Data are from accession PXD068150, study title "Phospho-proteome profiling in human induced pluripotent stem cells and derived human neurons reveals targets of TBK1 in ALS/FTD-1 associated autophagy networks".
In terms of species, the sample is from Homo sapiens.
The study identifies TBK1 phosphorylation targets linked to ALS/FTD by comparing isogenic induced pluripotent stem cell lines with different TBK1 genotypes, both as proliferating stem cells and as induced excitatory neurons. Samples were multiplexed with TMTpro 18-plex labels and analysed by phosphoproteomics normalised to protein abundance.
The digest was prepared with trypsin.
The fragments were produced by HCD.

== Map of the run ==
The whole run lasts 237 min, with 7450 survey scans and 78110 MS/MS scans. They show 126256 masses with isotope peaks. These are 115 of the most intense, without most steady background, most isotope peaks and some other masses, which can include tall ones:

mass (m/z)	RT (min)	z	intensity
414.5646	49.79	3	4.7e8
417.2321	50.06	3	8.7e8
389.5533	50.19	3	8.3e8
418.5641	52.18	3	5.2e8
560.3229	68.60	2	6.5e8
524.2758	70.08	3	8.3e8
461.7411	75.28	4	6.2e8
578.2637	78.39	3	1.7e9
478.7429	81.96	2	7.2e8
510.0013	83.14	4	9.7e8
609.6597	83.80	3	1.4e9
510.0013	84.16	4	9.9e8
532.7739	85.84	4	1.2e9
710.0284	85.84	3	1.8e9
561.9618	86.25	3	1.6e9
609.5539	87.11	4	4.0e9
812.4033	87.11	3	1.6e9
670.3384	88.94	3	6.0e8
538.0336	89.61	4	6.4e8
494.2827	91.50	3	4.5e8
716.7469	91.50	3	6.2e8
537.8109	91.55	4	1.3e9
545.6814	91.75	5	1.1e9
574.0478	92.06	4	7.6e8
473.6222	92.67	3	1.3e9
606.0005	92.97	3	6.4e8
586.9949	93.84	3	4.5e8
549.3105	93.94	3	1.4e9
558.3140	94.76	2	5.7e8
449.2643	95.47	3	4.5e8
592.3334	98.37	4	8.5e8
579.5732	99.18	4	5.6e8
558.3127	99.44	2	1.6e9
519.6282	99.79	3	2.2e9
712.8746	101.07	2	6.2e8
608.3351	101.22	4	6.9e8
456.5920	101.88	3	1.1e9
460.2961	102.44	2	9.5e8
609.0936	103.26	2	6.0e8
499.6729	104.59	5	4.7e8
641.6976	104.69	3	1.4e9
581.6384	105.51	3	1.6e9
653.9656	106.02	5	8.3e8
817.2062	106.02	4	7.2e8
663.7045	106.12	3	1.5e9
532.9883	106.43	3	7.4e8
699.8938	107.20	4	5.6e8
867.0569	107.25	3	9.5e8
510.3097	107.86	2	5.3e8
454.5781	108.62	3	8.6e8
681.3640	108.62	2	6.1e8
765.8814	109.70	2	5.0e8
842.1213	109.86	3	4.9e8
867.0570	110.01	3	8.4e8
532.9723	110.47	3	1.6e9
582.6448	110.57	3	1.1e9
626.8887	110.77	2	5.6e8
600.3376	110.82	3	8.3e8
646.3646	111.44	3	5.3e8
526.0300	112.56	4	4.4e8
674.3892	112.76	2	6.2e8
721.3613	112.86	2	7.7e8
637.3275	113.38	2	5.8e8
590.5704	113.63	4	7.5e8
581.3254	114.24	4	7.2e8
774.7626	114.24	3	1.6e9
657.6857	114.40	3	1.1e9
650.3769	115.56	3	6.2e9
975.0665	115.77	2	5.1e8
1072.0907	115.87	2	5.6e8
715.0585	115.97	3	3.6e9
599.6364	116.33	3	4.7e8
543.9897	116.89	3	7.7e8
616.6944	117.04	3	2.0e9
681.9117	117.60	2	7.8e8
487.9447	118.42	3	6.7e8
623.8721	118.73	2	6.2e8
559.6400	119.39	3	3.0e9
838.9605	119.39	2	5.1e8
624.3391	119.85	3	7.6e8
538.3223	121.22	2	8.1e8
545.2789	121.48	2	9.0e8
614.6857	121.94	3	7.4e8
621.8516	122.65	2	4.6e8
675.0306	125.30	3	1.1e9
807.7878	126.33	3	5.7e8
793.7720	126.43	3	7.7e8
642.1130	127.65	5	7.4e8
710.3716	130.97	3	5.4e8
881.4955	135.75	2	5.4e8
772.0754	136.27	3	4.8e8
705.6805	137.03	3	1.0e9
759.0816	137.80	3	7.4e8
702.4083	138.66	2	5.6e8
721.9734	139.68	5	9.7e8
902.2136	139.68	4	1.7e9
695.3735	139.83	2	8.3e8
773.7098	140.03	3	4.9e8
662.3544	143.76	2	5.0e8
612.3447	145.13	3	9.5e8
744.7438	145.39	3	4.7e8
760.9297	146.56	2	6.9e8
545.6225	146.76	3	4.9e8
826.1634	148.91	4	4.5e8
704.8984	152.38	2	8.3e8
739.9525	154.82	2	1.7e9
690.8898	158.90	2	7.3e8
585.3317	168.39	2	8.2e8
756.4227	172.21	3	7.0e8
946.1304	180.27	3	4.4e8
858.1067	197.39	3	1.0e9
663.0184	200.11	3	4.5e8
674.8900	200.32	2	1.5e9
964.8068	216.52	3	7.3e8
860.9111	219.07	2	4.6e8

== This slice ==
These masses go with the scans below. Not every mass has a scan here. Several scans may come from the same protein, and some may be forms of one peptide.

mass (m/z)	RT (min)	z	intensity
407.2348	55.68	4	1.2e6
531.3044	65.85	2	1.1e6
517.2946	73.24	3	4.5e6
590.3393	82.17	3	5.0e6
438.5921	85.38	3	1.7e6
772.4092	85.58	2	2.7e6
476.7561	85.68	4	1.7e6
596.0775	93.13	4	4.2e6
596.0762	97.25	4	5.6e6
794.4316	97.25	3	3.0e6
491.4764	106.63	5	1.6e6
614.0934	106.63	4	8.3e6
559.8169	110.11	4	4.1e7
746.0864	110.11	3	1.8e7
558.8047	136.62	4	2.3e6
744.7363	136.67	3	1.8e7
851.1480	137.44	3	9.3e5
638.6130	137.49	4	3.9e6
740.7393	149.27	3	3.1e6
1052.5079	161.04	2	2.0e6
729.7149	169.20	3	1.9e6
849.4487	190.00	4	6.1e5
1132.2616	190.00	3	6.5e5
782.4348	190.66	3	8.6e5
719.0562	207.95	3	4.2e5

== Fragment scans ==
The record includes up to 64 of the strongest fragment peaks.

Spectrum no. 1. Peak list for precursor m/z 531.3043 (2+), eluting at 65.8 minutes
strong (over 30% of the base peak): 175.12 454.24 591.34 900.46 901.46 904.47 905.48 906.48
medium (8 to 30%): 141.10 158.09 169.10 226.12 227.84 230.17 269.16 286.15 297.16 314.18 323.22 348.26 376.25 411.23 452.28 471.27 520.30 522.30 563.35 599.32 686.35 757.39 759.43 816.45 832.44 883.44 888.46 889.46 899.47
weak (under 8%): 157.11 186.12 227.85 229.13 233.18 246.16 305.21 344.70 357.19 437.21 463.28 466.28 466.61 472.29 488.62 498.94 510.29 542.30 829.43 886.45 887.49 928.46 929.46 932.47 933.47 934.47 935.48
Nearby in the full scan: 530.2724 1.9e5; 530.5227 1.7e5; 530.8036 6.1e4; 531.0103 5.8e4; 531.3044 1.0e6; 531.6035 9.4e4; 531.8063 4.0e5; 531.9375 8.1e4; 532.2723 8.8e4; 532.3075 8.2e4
Identified fragments: 157.11 [y1-H2O], 158.09 [y1-NH3], 175.12 [y1], 226.12 [int. GAP], 229.13 [y2-NH3], 246.16 [y2], 286.15 [y3-NH3], 297.16 [int. GAPA], 305.21 [whole tag], 348.26 [a1], 357.19 [y4-NH3], 376.25 [b1], 454.24 [y5-NH3], 463.28 [b2], 471.27 [y5], 520.30 [b3], 522.30 [prec-H2O++], 542.30 [y6], 563.35 [a4], 591.34 [b4], 599.32 [y7], 686.35 [y8], 759.43 [b6], 816.45 [b7], 887.49 [b8]
Top candidate: [TMTpro]-ASGAPAGAR [0.99]

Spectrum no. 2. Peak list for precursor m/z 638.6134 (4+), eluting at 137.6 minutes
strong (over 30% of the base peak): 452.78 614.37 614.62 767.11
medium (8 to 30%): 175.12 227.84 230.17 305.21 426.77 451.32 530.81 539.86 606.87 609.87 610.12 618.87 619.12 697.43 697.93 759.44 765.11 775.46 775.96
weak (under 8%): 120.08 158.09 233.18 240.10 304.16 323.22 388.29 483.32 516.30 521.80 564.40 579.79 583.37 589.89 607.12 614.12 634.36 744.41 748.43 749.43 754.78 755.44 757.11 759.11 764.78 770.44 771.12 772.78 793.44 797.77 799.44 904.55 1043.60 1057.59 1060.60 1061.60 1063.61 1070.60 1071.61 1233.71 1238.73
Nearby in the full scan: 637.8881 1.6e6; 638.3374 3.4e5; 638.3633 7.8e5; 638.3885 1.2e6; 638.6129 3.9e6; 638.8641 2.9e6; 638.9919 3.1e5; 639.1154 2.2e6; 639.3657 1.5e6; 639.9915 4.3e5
Identified fragments: 158.09 [y1-NH3], 175.12 [y1], 304.16 [y2], 305.21 [whole tag], 426.77 [b2++], 452.78 [y5++], 483.32 [b3++], 530.81 [y7-H3PO4++], 539.86 [b4++], 579.79 [y7++], 583.37 [b5++], 614.12 [prec-H3PO4++++], 634.36 [prec-NH3++++], 697.43 [b7++], 697.93 [b7++ isotope], 775.46 [b9-H3PO4++], 904.55 [y5], 1060.60 [y7-H3PO4]
Top candidate: [TMTpro]-K[TMTpro]DLISLDSS[Phospho]PAK[TMTpro]ER [0.85] or [TMTpro]-K[TMTpro]DLISLDS[Phospho]SPAK[TMTpro]ER [0.10]
The doubt is over which residue is modified.

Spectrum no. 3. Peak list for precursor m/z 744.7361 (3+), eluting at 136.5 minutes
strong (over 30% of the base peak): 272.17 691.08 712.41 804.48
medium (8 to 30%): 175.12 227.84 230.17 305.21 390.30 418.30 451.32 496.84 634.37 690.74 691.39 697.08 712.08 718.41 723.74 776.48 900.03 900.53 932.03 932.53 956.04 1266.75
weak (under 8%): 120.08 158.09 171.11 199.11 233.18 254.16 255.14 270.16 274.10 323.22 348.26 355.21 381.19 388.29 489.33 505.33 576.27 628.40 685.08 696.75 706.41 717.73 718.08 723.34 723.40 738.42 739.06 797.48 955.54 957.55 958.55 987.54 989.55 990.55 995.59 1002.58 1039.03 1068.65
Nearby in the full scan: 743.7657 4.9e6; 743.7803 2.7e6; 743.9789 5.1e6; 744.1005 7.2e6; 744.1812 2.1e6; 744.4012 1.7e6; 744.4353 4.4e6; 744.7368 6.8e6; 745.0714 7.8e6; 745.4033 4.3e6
Identified fragments: 158.09 [y1-NH3], 175.12 [y1], 254.16 [y2-H2O], 255.14 [y2-NH3], 272.17 [y2], 274.10 [int. SEG], 305.21 [whole tag], 355.21 [y3-H3PO4], 390.30 [a1], 418.30 [b1], 505.33 [b2], 634.37 [b3], 691.39 [b4], 712.08 [prec-H3PO4+++], 723.40 [prec-CH4SO+++], 739.06 [prec-NH3+++], 776.48 [a5], 804.48 [b5], 932.03 [b12-H3PO4++], 932.53 [b12-H3PO4++ isotope], 1002.58 [b7]
Top candidate: [TMTpro]-ISEGLPTPTK[TMTpro]M[Oxidation]T[Phospho]PR [0.98]

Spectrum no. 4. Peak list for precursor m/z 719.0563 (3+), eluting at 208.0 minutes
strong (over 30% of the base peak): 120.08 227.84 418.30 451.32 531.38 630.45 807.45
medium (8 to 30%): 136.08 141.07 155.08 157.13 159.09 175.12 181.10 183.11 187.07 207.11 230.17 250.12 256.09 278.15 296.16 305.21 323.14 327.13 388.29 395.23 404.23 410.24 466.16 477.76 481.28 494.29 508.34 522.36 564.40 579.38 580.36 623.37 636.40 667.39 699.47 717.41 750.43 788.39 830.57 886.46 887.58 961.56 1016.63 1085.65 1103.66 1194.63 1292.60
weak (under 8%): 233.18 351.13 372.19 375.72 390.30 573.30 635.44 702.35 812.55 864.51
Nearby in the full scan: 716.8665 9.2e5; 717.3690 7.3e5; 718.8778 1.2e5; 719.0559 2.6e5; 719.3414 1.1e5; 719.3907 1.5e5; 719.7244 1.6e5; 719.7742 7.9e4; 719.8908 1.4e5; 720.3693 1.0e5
Identified fragments: 120.08 [immonium F], 187.07 [int. GE], 305.21 [whole tag], 375.72 [y4-H3PO4++], 390.30 [a1], 404.23 [y5-H3PO4++], 418.30 [b1], 451.32 [y1], 477.76 [y6-H3PO4++], 531.38 [b2], 580.36 [y2], 630.45 [b3], 667.39 [y3], 699.47 [b4-H2O], 750.43 [y4-H3PO4], 807.45 [y5-H3PO4], 812.55 [b5-H2O], 830.57 [b5], 887.58 [b6], 1016.63 [b7], 1085.65 [b8-H2O], 1103.66 [b8]
Top candidate: [TMTpro]-ILVSIGESFGT[Phospho]SEK[TMTpro] [0.95]

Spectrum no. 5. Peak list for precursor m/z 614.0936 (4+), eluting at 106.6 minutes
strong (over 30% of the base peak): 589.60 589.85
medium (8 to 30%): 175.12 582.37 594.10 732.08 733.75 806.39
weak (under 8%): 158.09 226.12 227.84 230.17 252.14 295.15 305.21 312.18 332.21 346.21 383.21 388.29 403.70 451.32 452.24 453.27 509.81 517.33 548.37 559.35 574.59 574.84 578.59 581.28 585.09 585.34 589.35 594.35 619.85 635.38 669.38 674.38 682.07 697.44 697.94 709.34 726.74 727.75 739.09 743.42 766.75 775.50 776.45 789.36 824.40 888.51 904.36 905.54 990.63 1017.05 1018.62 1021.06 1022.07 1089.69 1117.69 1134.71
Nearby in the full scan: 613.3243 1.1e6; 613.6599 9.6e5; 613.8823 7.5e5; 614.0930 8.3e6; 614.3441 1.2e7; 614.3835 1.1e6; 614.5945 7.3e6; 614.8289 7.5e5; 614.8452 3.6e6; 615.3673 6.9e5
Identified fragments: 158.09 [y1-NH3], 175.12 [y1], 226.12 [int. PQ], 295.15 [y2-NH3], 305.21 [whole tag], 312.18 [y2], 346.21 [b3++], 383.21 [y3], 403.70 [y7-H3PO4++], 452.24 [y4-H3PO4], 453.27 [b5++], 509.81 [b6++], 517.33 [b8+++], 559.35 [b7++], 581.28 [y5-H3PO4], 589.60 [prec-H3PO4++++], 589.85 [prec-H3PO4++++ isotope], 619.85 [y8-H3PO4++], 635.38 [b11+++], 669.38 [y9-H3PO4++], 674.38 [b3-NH3], 709.34 [y6-H3PO4], 775.50 [b8++], 776.45 [y11-H3PO4++], 806.39 [y7-H3PO4], 888.51 [b5-NH3], 904.36 [y7], 905.54 [b5], 990.63 [a6], 1018.62 [b6], 1089.69 [a7], 1117.69 [b7]
Top candidate: [TMTpro]-RTEITIVK[TMTpro]PQES[Phospho]AHR [0.99]

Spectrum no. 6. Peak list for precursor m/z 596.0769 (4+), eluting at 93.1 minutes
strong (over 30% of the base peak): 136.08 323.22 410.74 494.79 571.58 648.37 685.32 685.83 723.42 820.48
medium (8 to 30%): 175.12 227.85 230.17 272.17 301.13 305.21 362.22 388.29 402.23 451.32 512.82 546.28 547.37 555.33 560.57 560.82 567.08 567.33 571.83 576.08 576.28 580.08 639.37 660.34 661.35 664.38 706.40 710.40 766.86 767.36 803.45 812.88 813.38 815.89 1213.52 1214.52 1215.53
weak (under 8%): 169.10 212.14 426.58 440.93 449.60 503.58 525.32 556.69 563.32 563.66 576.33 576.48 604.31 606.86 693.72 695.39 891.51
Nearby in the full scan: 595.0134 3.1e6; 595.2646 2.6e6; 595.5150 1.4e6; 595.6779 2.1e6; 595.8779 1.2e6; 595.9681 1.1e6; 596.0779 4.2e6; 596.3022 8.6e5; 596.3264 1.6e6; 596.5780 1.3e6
Identified fragments: 175.12 [y1], 272.17 [y2], 305.21 [whole tag], 362.22 [y6++], 402.23 [y7-NH3++], 410.74 [y7++], 494.79 [y9++], 512.82 [b4++], 525.32 [y4], 571.58 [prec-H3PO4++++], 571.83 [prec-H3PO4++++ isotope], 606.86 [b6++], 648.37 [b7-H3PO4++], 706.40 [y6-NH3], 723.42 [y6], 803.45 [y7-NH3], 820.48 [y7], 891.51 [y8]
Top candidate: [TMTpro]-K[TMTpro]ASESTT[Phospho]PAPPTPRPR [0.90]

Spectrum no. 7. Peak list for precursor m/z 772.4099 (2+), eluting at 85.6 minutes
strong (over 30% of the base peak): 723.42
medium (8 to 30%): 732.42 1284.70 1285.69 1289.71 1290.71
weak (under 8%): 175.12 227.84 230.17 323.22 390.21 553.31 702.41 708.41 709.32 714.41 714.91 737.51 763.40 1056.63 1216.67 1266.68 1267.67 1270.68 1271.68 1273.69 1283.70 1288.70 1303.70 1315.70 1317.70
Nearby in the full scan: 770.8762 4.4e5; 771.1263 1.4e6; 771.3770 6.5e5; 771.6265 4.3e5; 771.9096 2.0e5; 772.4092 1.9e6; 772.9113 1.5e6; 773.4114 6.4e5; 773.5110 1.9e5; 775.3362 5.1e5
Identified fragments: 175.12 [y1], 390.21 [y4], 709.32 [y7-H3PO4], 723.42 [prec-H3PO4++], 737.51 [b1], 763.40 [prec-H2O++], 1056.63 [b4-H3PO4]
Top candidate: [TMTpro]-K[TMTpro]SYS[Phospho]GGTR [0.50] or [TMTpro]-K[TMTpro]S[Phospho]YSGGTR [0.35]
The doubt is over which residue is modified.

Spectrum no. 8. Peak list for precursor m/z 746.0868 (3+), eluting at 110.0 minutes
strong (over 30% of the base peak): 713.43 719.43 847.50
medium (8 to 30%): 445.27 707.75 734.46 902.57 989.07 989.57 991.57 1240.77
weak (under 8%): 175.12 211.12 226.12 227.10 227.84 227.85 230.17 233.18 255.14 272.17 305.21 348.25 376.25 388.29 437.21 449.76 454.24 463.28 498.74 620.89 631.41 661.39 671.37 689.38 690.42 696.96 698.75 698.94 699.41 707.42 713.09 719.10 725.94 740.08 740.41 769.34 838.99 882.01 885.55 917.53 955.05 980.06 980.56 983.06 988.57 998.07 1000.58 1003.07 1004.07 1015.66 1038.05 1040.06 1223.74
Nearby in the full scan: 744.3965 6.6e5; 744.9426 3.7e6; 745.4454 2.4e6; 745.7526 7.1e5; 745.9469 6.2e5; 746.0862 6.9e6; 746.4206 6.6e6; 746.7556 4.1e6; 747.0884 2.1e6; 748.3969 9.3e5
Identified fragments: 175.12 [y1], 226.12 [int. PQ], 227.10 [int. PE], 255.14 [y2-NH3], 272.17 [y2], 305.21 [whole tag], 348.25 [a1], 376.25 [b1], 445.27 [b2-H3PO4], 449.76 [b6-H3PO4++], 454.24 [int. PEAR], 498.74 [b6++], 620.89 [y8++], 631.41 [int. PTK[TMTpro]], 671.37 [b4-H3PO4], 690.42 [y9-NH3++], 698.94 [y9++], 713.43 [prec-H3PO4+++], 725.94 [y10-NH3++], 734.46 [y10++], 740.08 [prec-H2O+++], 740.41 [prec-NH3+++], 769.34 [b4], 838.99 [y12-NH3++], 847.50 [y12++], 882.01 [y13-H3PO4++], 885.55 [y5-NH3], 902.57 [y5], 1015.66 [y6], 1223.74 [y8-NH3], 1240.77 [y8]
Top candidate: [TMTpro]-AS[Phospho]PEARPQIPTK[TMTpro]PR [0.99]

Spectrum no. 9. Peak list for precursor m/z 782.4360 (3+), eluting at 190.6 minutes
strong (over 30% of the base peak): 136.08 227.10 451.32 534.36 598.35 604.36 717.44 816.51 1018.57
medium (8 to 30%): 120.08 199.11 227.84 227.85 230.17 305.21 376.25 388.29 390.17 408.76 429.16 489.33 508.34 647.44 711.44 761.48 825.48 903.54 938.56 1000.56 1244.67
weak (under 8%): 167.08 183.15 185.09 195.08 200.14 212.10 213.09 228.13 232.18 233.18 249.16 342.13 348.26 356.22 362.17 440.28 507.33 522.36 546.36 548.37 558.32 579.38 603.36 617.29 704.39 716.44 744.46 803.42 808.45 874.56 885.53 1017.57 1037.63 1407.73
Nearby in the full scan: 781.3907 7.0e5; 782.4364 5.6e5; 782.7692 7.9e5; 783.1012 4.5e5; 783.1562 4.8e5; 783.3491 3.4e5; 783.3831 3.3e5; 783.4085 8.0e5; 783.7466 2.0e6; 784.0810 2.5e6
Identified fragments: 136.08 [immonium Y], 185.09 [int. DP-CO], 199.11 [int. PE-CO], 200.14 [int. IN-CO], 213.09 [int. DP], 227.10 [int. PE], 228.13 [int. IN], 305.21 [whole tag], 342.13 [int. DPE], 348.26 [a1], 356.22 [y3++], 376.25 [b1], 390.17 [int. PEY], 429.16 [int. SDPE], 451.32 [y1], 489.33 [b2], 534.36 [y2-CH4SO], 598.35 [y2], 604.36 [b3], 617.29 [int. PEYIN], 647.44 [y3-CH4SO], 711.44 [y3], 717.44 [b4], 761.48 [y4-CH4SO], 808.45 [y4-NH3], 816.51 [b5], 825.48 [y4], 874.56 [y5-CH4SO], 885.53 [b6-H2O], 903.54 [b6], 938.56 [y5], 1000.56 [b7-H2O], 1018.57 [b7], 1037.63 [y6-CH4SO], 1244.67 [b9], 1407.73 [b10]
Top candidate: [TMTpro]-ALDLVSDPEYINLM[Oxidation]K[TMTpro] [0.99]

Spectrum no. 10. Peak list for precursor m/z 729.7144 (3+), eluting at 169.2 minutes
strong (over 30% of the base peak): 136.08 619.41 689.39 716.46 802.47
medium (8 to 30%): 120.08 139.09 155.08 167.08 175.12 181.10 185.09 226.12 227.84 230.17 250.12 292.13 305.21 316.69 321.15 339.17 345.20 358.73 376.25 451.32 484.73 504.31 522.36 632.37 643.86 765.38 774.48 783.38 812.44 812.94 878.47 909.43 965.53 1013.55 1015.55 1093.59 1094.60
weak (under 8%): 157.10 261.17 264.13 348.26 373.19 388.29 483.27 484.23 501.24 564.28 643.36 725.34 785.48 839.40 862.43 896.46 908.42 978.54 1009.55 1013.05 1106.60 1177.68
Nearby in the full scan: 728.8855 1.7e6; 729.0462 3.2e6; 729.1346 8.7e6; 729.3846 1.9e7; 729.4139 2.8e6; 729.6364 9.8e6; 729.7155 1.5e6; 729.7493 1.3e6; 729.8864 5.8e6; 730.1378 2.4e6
Identified fragments: 120.08 [immonium F], 175.12 [y1], 305.21 [whole tag], 725.34 [b4], 765.38 [y6], 839.40 [b5], 878.47 [y7]
Top candidate: [TMTpro]-M[Oxidation]SADNQLQVIFITNDR isolated at M+2 [0.60] or none of these [0.40]

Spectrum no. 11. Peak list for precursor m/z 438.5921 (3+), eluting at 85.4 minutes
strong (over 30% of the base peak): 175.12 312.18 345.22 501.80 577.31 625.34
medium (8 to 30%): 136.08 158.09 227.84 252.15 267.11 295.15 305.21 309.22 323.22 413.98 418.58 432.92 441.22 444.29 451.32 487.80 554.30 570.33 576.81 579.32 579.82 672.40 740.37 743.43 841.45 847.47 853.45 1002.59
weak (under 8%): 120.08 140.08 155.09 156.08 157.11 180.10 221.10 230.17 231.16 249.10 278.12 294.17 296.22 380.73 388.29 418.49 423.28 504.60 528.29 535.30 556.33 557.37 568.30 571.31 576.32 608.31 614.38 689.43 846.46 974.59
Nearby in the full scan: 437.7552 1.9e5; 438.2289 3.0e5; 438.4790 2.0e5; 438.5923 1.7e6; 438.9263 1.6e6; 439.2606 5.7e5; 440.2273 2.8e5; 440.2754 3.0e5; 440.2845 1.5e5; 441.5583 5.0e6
Identified fragments: 157.11 [y1-H2O], 158.09 [y1-NH3], 175.12 [y1], 231.16 [b1++], 249.10 [int. EH-H2O], 267.11 [int. EH], 294.17 [y2-H2O], 295.15 [y2-NH3], 305.21 [whole tag], 312.18 [y2], 345.22 [b3++], 380.73 [b4++], 432.92 [prec-NH3+++], 441.22 [y3], 501.80 [b6++], 554.30 [y4], 557.37 [b2-NH3], 570.33 [b7++], 608.31 [y5-NH3], 625.34 [y5], 672.40 [b3-NH3], 689.43 [b3], 740.37 [y6], 743.43 [b4-NH3], 853.45 [y7], 974.59 [a6], 1002.59 [b6]
Top candidate: [TMTpro]-RLDALEHR [0.99]

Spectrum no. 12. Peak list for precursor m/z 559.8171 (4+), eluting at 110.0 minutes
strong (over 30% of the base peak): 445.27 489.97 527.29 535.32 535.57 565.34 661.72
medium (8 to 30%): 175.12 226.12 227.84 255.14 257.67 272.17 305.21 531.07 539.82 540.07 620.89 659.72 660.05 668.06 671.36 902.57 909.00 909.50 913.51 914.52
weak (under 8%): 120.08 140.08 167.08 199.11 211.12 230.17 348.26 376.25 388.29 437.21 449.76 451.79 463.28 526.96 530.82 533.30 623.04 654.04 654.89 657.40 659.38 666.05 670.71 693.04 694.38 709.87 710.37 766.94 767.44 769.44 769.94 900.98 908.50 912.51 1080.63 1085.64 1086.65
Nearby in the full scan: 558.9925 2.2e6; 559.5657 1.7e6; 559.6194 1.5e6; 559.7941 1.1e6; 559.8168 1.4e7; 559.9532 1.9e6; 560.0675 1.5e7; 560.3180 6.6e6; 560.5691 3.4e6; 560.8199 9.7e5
The same neutral mass as scan 8, in a different charge state and at about the same time. Recurring here: scan 8's b1, y1, y2, y5 and y8++.
Identified fragments: 175.12 [y1], 255.14 [y2-NH3], 272.17 [y2], 305.21 [whole tag], 348.26 [a1], 376.25 [b1], 445.27 [b2-H3PO4], 449.76 [b6-H3PO4++], 451.79 [y5++], 489.97 [y10+++], 535.32 [prec-H3PO4++++], 535.57 [prec-H3PO4++++ isotope], 565.34 [y12+++], 620.89 [y8++], 671.36 [b4-H3PO4], 902.57 [y5]
Top candidate: [TMTpro]-AS[Phospho]PEARPQIPTK[TMTpro]PR [0.99]

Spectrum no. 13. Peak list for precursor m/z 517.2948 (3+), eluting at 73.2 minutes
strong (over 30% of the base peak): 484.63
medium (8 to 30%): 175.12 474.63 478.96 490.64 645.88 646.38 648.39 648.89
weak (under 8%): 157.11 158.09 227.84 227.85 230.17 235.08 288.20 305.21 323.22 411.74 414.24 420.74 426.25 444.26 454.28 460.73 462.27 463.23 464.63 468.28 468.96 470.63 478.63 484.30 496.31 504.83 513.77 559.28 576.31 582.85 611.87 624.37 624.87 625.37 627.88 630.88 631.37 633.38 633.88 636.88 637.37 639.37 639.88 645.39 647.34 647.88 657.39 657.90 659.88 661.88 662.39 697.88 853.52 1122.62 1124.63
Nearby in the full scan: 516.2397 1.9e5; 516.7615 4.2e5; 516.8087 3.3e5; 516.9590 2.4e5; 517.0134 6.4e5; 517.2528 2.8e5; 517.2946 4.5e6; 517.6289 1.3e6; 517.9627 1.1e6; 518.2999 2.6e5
Identified fragments: -
Top candidate: no reliable match

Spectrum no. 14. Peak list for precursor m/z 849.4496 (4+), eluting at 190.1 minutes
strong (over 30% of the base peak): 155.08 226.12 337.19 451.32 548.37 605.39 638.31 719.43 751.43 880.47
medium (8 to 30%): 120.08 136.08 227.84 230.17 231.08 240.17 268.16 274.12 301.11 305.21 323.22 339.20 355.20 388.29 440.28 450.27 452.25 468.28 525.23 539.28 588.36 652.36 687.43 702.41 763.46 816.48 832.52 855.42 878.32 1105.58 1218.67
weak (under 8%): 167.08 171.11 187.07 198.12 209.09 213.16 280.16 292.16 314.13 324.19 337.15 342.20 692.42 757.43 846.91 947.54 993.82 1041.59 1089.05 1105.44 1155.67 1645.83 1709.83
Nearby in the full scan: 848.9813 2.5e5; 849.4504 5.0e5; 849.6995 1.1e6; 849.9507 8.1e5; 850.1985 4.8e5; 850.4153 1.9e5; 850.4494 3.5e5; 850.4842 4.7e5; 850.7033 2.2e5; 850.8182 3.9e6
Identified fragments: 155.08 [int. PG], 171.11 [int. GI], 198.12 [int. PQ-CO], 213.16 [int. LV], 226.12 [int. PQ], 268.16 [int. IPG], 305.21 [whole tag], 314.13 [int. PTD], 324.19 [int. LVE-H2O], 339.20 [int. PQI], 342.20 [int. LVE], 355.20 [int. PGIS], 451.32 [y1], 452.25 [b1], 468.28 [int. PGISI], 539.28 [b2], 548.37 [y2], 588.36 [y3-NH3], 605.39 [y3], 652.36 [b3], 687.43 [b4-CH4SO], 702.41 [y4-NH3], 719.43 [y4], 751.43 [b4], 816.48 [b5-CH4SO], 832.52 [y5], 846.91 [y13-NH3++], 855.42 [y13++], 880.47 [b5], 947.54 [y6], 1041.59 [b7-CH4SO], 1089.05 [y18++], 1105.58 [b7], 1218.67 [b8], 1645.83 [y13-CH4SO], 1709.83 [y13]
Top candidate: [TMTpro]-M[Oxidation]SLVEPQIPGISIPTDTSNM[Oxidation]DLNGPK[TMTpro] [0.99]

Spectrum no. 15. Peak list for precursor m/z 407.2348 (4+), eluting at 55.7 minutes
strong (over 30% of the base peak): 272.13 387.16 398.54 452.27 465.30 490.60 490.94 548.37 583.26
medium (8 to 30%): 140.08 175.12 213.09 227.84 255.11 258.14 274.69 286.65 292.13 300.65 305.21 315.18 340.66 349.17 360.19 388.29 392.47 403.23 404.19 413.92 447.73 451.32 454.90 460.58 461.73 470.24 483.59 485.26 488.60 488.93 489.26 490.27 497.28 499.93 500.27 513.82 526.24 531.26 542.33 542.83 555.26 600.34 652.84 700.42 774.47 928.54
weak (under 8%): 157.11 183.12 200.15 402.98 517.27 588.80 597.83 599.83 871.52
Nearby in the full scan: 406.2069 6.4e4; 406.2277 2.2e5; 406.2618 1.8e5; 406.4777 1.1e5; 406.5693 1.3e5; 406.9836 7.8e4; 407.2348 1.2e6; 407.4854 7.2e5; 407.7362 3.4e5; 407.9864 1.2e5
Identified fragments: 255.11 [b2-NH3], 272.13 [b2], 274.69 [y2++], 292.13 [b5-NH3++], 300.65 [b5++], 305.21 [whole tag], 340.66 [b6-NH3++], 349.17 [b6++], 360.19 [b9+++], 387.16 [b3], 402.98 [prec-NH3++++], 403.23 [prec-NH3++++ isotope], 413.92 [y8+++], 451.32 [y1], 452.27 [y9+++], 461.73 [b8++], 465.30 [y5++], 513.82 [y6++], 526.24 [b4-NH3], 531.26 [b9-NH3++], 542.33 [y7++], 548.37 [y2], 583.26 [b5-NH3]
Top candidate: RDDRGPPQRPK[TMTpro] [0.99]

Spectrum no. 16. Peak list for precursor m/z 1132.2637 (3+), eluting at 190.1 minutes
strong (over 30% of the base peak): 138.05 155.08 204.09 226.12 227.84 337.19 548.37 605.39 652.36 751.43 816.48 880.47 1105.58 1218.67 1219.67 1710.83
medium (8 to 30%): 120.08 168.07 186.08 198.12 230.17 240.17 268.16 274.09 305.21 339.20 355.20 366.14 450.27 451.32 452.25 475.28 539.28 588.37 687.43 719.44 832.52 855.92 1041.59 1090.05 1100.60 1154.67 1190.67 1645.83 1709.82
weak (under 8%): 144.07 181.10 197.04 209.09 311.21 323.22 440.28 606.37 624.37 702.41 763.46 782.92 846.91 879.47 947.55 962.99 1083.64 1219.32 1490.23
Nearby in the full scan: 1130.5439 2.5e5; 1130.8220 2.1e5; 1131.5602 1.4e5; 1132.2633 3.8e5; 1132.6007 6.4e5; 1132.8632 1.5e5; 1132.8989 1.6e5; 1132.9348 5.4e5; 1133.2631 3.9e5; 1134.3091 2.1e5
Same neutral mass as scan 14, in a different charge state and at about the same time. Shared peaks include scan 14's b8, y1, y2, y3, y4, y5, y6 and y13.
Identified fragments: 268.16 [int. IPG], 305.21 [whole tag], 339.20 [int. PQI], 355.20 [int. PGIS], 451.32 [y1], 452.25 [b1], 475.28 [b2-CH4SO], 539.28 [b2], 548.37 [y2], 588.37 [y3-NH3], 605.39 [y3], 624.37 [a3], 652.36 [b3], 687.43 [b4-CH4SO], 702.41 [y4-NH3], 719.44 [y4], 751.43 [b4], 816.48 [b5-CH4SO], 832.52 [y5], 846.91 [y13-NH3++], 880.47 [b5], 947.55 [y6], 1041.59 [b7-CH4SO], 1105.58 [b7], 1154.67 [b8-CH4SO], 1190.67 [a8], 1218.67 [b8], 1219.67 [b8 isotope], 1645.83 [y13-CH4SO], 1709.82 [y13], 1710.83 [y13 isotope]
Top candidate: [TMTpro]-M[Oxidation]SLVEPQIPGISIPTDTSNM[Oxidation]DLNGPK[TMTpro] [0.99]

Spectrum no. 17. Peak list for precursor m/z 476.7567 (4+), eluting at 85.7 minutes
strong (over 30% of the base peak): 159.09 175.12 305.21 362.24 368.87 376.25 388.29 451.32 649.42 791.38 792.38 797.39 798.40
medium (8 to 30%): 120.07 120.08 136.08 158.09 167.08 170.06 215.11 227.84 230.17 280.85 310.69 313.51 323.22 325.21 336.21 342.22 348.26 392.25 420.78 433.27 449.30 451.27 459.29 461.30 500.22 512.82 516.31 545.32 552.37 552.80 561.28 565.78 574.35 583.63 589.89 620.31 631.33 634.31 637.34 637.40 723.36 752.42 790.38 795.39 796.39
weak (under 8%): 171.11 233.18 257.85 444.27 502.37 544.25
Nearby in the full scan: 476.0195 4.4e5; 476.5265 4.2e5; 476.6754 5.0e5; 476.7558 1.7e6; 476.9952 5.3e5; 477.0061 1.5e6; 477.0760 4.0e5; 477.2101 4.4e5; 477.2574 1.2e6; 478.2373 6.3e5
Identified fragments: 159.09 [immonium W], 305.21 [whole tag], 310.69 [y2-NH3++], 362.24 [b1], 451.32 [y1], 459.29 [b2], 516.31 [b3], 565.78 [b9++], 631.33 [b4], 634.31 [b10++], 637.34 [y8++], 637.40 [y2], 723.36 [y10++]
Top candidate: [TMTpro]-GPGDGGNRDHWK[TMTpro] [0.99]

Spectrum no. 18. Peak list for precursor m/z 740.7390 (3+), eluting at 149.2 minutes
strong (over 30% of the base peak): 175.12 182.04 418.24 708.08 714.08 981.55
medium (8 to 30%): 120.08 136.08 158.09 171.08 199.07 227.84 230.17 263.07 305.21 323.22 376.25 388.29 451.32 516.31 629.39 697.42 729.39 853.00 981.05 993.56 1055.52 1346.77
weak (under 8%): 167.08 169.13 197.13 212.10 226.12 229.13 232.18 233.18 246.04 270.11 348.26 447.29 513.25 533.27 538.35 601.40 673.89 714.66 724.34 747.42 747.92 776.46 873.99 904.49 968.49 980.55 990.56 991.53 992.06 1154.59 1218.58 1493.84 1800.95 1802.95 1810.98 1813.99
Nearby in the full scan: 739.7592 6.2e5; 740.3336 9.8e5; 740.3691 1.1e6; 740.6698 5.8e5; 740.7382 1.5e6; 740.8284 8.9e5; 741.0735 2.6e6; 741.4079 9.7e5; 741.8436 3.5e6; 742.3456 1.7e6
Identified fragments: 120.08 [immonium F], 158.09 [y1-NH3], 169.13 [int. PV-CO], 175.12 [y1], 197.13 [int. PV], 229.13 [y2-NH3], 305.21 [whole tag], 348.26 [a1], 376.25 [b1], 418.24 [y4], 447.29 [b2], 516.31 [b3-H3PO4], 533.27 [y5], 601.40 [int. AK[TMTpro]P], 629.39 [b4-H3PO4], 673.89 [y11++], 697.42 [b9-H3PO4++], 708.08 [prec-H3PO4+++], 729.39 [y7], 747.42 [y12++], 747.92 [y12++ isotope], 776.46 [b5-H3PO4], 853.00 [b12-H3PO4++], 873.99 [y15-H3PO4++], 1346.77 [y11], 1493.84 [y12], 1802.95 [b12]
Top candidate: [TMTpro]-AAS[Phospho]IFGGAK[TMTpro]PVDTAAR [0.99]

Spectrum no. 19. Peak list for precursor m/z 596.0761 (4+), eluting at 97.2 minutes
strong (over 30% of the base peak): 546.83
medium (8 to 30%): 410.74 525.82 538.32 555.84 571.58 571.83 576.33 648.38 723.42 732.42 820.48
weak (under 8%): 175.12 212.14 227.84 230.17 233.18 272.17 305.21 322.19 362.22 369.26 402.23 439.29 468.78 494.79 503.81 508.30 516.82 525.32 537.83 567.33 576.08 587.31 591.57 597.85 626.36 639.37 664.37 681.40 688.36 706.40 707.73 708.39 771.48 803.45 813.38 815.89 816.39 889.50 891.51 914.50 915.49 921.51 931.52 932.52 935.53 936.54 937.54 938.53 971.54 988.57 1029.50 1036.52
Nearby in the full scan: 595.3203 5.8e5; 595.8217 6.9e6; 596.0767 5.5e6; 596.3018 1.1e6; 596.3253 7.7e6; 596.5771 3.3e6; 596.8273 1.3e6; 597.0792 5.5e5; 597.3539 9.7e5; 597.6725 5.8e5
The same precursor as scan 6, but 4 min later. A modification may sit on another residue here, which would move the fragments between the two sites. Shared peaks include that scan's y2, y4, y6, y6++, y7, y7++, y8 and y9++.
Identified fragments: 175.12 [y1], 272.17 [y2], 305.21 [whole tag], 362.22 [y6++], 369.26 [b1++], 402.23 [y7-NH3++], 410.74 [y7++], 439.29 [b3-H3PO4++], 494.79 [y9++], 503.81 [b4-H3PO4++], 508.30 [y4-NH3], 525.32 [y4], 571.58 [prec-H3PO4++++], 571.83 [prec-H3PO4++++ isotope], 587.31 [b5-H2O++], 591.57 [prec-H2O++++], 597.85 [b6-H3PO4++], 648.38 [b7-H3PO4++], 688.36 [b7-H2O++], 706.40 [y6-NH3], 723.42 [y6], 732.42 [b9-H3PO4++], 803.45 [y7-NH3], 820.48 [y7], 891.51 [y8], 971.54 [y9-NH3], 988.57 [y9]
Top candidate: [TMTpro]-K[TMTpro]AS[Phospho]ESTTPAPPTPRPR [0.95]

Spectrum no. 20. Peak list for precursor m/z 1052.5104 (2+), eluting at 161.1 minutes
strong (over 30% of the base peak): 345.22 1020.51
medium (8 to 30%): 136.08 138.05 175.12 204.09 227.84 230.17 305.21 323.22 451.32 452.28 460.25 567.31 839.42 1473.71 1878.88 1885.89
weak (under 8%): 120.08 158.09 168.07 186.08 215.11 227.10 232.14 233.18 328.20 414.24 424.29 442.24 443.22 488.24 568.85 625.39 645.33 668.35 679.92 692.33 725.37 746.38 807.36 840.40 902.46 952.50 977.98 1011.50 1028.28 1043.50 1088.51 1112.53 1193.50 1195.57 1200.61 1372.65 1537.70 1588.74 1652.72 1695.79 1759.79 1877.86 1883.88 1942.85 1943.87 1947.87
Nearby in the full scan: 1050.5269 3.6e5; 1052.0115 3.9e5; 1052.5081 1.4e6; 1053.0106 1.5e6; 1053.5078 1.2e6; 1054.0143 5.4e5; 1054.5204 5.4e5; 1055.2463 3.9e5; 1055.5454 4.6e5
Identified fragments: -
Top candidate: no reliable match

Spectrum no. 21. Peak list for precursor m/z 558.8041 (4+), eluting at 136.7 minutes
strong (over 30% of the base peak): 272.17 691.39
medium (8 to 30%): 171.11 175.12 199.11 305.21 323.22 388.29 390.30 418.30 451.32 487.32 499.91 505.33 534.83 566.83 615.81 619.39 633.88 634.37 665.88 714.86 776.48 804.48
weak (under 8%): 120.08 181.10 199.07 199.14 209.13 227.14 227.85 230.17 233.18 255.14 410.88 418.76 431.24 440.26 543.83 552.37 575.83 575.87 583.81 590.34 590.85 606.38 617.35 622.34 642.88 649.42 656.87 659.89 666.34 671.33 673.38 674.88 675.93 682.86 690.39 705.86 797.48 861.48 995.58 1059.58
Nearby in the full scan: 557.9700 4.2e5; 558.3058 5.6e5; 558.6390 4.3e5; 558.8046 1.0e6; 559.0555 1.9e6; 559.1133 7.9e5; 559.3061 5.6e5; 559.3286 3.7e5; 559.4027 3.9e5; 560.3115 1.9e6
The same neutral mass as scan 3, in a different charge state and at about the same time. Recurring here: scan 3's b1, b2, b3, b4, b5, y1 and y2.
Identified fragments: 171.11 [int. GL], 175.12 [y1], 181.10 [int. PT-H2O], 199.11 [int. PT], 255.14 [y2-NH3], 272.17 [y2], 305.21 [whole tag], 390.30 [a1], 410.88 [y7+++], 418.30 [b1], 487.32 [b2-H2O], 505.33 [b2], 566.83 [y7-H3PO4++], 583.81 [y7-CH4SO++], 606.38 [a3], 615.81 [y7++], 617.35 [y8-H3PO4++], 634.37 [b3], 665.88 [y9-H3PO4++], 666.34 [y8++], 673.38 [b4-H2O], 682.86 [y9-CH4SO++], 691.39 [b4], 705.86 [y9-H2O++], 714.86 [y9++], 776.48 [a5], 804.48 [b5]
Top candidate: [TMTpro]-ISEGLPTPTK[TMTpro]M[Oxidation]T[Phospho]PR [0.85] or [TMTpro]-ISEGLPTPT[Phospho]K[TMTpro]M[Oxidation]TPR [0.10]
The doubt is over which residue is modified.

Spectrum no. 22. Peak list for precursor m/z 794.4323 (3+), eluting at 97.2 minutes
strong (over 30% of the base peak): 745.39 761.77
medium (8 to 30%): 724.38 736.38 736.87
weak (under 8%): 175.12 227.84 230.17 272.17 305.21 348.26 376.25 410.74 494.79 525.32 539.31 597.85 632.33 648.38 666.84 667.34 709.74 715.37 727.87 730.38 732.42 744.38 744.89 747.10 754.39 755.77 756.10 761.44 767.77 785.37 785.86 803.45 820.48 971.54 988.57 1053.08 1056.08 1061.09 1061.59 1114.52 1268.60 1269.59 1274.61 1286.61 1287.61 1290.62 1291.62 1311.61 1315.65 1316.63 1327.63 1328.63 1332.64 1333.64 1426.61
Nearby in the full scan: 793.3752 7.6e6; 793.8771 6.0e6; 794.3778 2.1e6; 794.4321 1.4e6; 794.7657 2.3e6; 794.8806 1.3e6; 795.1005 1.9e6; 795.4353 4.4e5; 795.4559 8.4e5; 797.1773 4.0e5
Identified fragments: 175.12 [y1], 272.17 [y2], 305.21 [whole tag], 410.74 [y7++], 494.79 [y9++], 525.32 [y4], 597.85 [b6-H3PO4++], 648.38 [b7-H3PO4++], 732.42 [b9-H3PO4++], 761.77 [prec-H3PO4+++], 803.45 [y7-NH3], 820.48 [y7], 971.54 [y9-NH3], 988.57 [y9]
Top candidate: [TMTpro]-K[TMTpro]AS[Phospho]ESTTPAPPTPRPR [0.40] or [TMTpro]-K[TMTpro]ASES[Phospho]TTPAPPTPRPR [0.25] or [TMTpro]-K[TMTpro]ASESTT[Phospho]PAPPTPRPR [0.15] or [TMTpro]-K[TMTpro]ASEST[Phospho]TPAPPTPRPR [0.10]
The doubt is over which residue is modified.

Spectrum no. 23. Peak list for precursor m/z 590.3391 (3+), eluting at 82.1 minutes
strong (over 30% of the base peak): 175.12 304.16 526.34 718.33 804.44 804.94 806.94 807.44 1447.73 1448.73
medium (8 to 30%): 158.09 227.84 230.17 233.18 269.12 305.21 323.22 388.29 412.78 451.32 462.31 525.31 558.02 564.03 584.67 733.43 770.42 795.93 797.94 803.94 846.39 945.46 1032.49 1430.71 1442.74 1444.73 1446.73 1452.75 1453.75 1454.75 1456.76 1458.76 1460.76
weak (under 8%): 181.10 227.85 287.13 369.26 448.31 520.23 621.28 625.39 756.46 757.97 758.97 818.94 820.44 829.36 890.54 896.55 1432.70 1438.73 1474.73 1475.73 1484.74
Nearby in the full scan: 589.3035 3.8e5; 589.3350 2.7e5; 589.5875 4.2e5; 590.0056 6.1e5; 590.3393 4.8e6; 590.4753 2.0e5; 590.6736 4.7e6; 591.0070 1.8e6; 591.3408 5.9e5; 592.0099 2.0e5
Identified fragments: 158.09 [y1-NH3], 175.12 [y1], 287.13 [y2-NH3], 304.16 [y2], 305.21 [whole tag], 369.26 [b1++], 412.78 [b2++], 462.31 [b3++], 520.23 [y4], 526.34 [b4++], 584.67 [prec-NH3+++], 621.28 [y5], 625.39 [b6++], 718.33 [y6], 733.43 [b8++], 829.36 [y7-NH3], 846.39 [y7], 945.46 [y8], 1032.49 [y9]
Top candidate: [TMTpro]-K[TMTpro]SVQPTSEER [0.99]

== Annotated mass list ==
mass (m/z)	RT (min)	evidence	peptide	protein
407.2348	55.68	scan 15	RDDRGPPQRPK[TMTpro]	EIF4B
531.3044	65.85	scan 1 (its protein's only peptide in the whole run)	[TMTpro]-ASGAPAGAR	NOP14 (rests on one peptide)
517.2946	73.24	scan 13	unknown	-
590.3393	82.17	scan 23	[TMTpro]-K[TMTpro]SVQPTSEER	SEPTIN9
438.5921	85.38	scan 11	[TMTpro]-RLDALEHR	MICALL1
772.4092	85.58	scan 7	[TMTpro]-K[TMTpro]SYS[Phospho]GGTR (site uncertain)	SEPTIN9
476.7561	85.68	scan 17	[TMTpro]-GPGDGGNRDHWK[TMTpro]	EIF4B
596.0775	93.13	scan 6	[TMTpro]-K[TMTpro]ASESTT[Phospho]PAPPTPRPR	MICALL1
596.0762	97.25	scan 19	[TMTpro]-K[TMTpro]AS[Phospho]ESTTPAPPTPRPR	MICALL1
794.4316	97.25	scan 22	[TMTpro]-K[TMTpro]AS[Phospho]ESTTPAPPTPRPR (site uncertain)	MICALL1
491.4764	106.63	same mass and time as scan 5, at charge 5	[TMTpro]-RTEITIVK[TMTpro]PQES[Phospho]AHR	SEPTIN9
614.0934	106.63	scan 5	[TMTpro]-RTEITIVK[TMTpro]PQES[Phospho]AHR	SEPTIN9
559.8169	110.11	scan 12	[TMTpro]-AS[Phospho]PEARPQIPTK[TMTpro]PR	MICALL1
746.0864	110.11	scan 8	[TMTpro]-AS[Phospho]PEARPQIPTK[TMTpro]PR	MICALL1
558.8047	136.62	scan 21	[TMTpro]-ISEGLPTPTK[TMTpro]M[Oxidation]T[Phospho]PR (site uncertain)	RB1
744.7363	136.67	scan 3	[TMTpro]-ISEGLPTPTK[TMTpro]M[Oxidation]T[Phospho]PR	RB1
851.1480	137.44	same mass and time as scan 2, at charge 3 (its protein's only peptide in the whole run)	[TMTpro]-K[TMTpro]DLISLDSS[Phospho]PAK[TMTpro]ER (site uncertain)	SOX13 (rests on one peptide)
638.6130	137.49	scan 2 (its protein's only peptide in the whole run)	[TMTpro]-K[TMTpro]DLISLDSS[Phospho]PAK[TMTpro]ER (site uncertain)	SOX13 (rests on one peptide)
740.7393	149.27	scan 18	[TMTpro]-AAS[Phospho]IFGGAK[TMTpro]PVDTAAR	EIF4B
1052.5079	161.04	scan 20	unknown	-
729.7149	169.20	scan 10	[TMTpro]-M[Oxidation]SADNQLQVIFITNDR isolated at M+2 (uncertain)	DIS3, if the peptide is right
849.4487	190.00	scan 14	[TMTpro]-M[Oxidation]SLVEPQIPGISIPTDTSNM[Oxidation]DLNGPK[TMTpro]	DIS3
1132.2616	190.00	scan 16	[TMTpro]-M[Oxidation]SLVEPQIPGISIPTDTSNM[Oxidation]DLNGPK[TMTpro]	DIS3
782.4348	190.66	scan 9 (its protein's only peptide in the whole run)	[TMTpro]-ALDLVSDPEYINLM[Oxidation]K[TMTpro]	MINDY3 (rests on one peptide)
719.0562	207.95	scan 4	[TMTpro]-ILVSIGESFGT[Phospho]SEK[TMTpro]	RB1

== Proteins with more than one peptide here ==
- Scans 3, 4 and 21: 2 peptides of Retinoblastoma-associated protein (RB1, P06400). These scans cover residues 815-828 and 831-844 of its 928 residues.
- Scans 5, 7 and 23: 3 peptides of Septin-9 (SEPTIN9, Q9UHD8). These scans cover residues 3-10, 149-163 and 326-335 of its 586 residues.
- Scans 6, 8, 11, 12, 19 and 22: 3 peptides of MICAL-like protein 1 (MICALL1, Q8N3F8). These scans cover residues 272-285, 307-322 and 694-701 of its 863 residues.
- Scans 15, 17 and 18: 3 peptides of Eukaryotic translation initiation factor 4B (EIF4B, P23588). These scans cover residues 323-333, 357-372 and 546-557 of its 611 residues.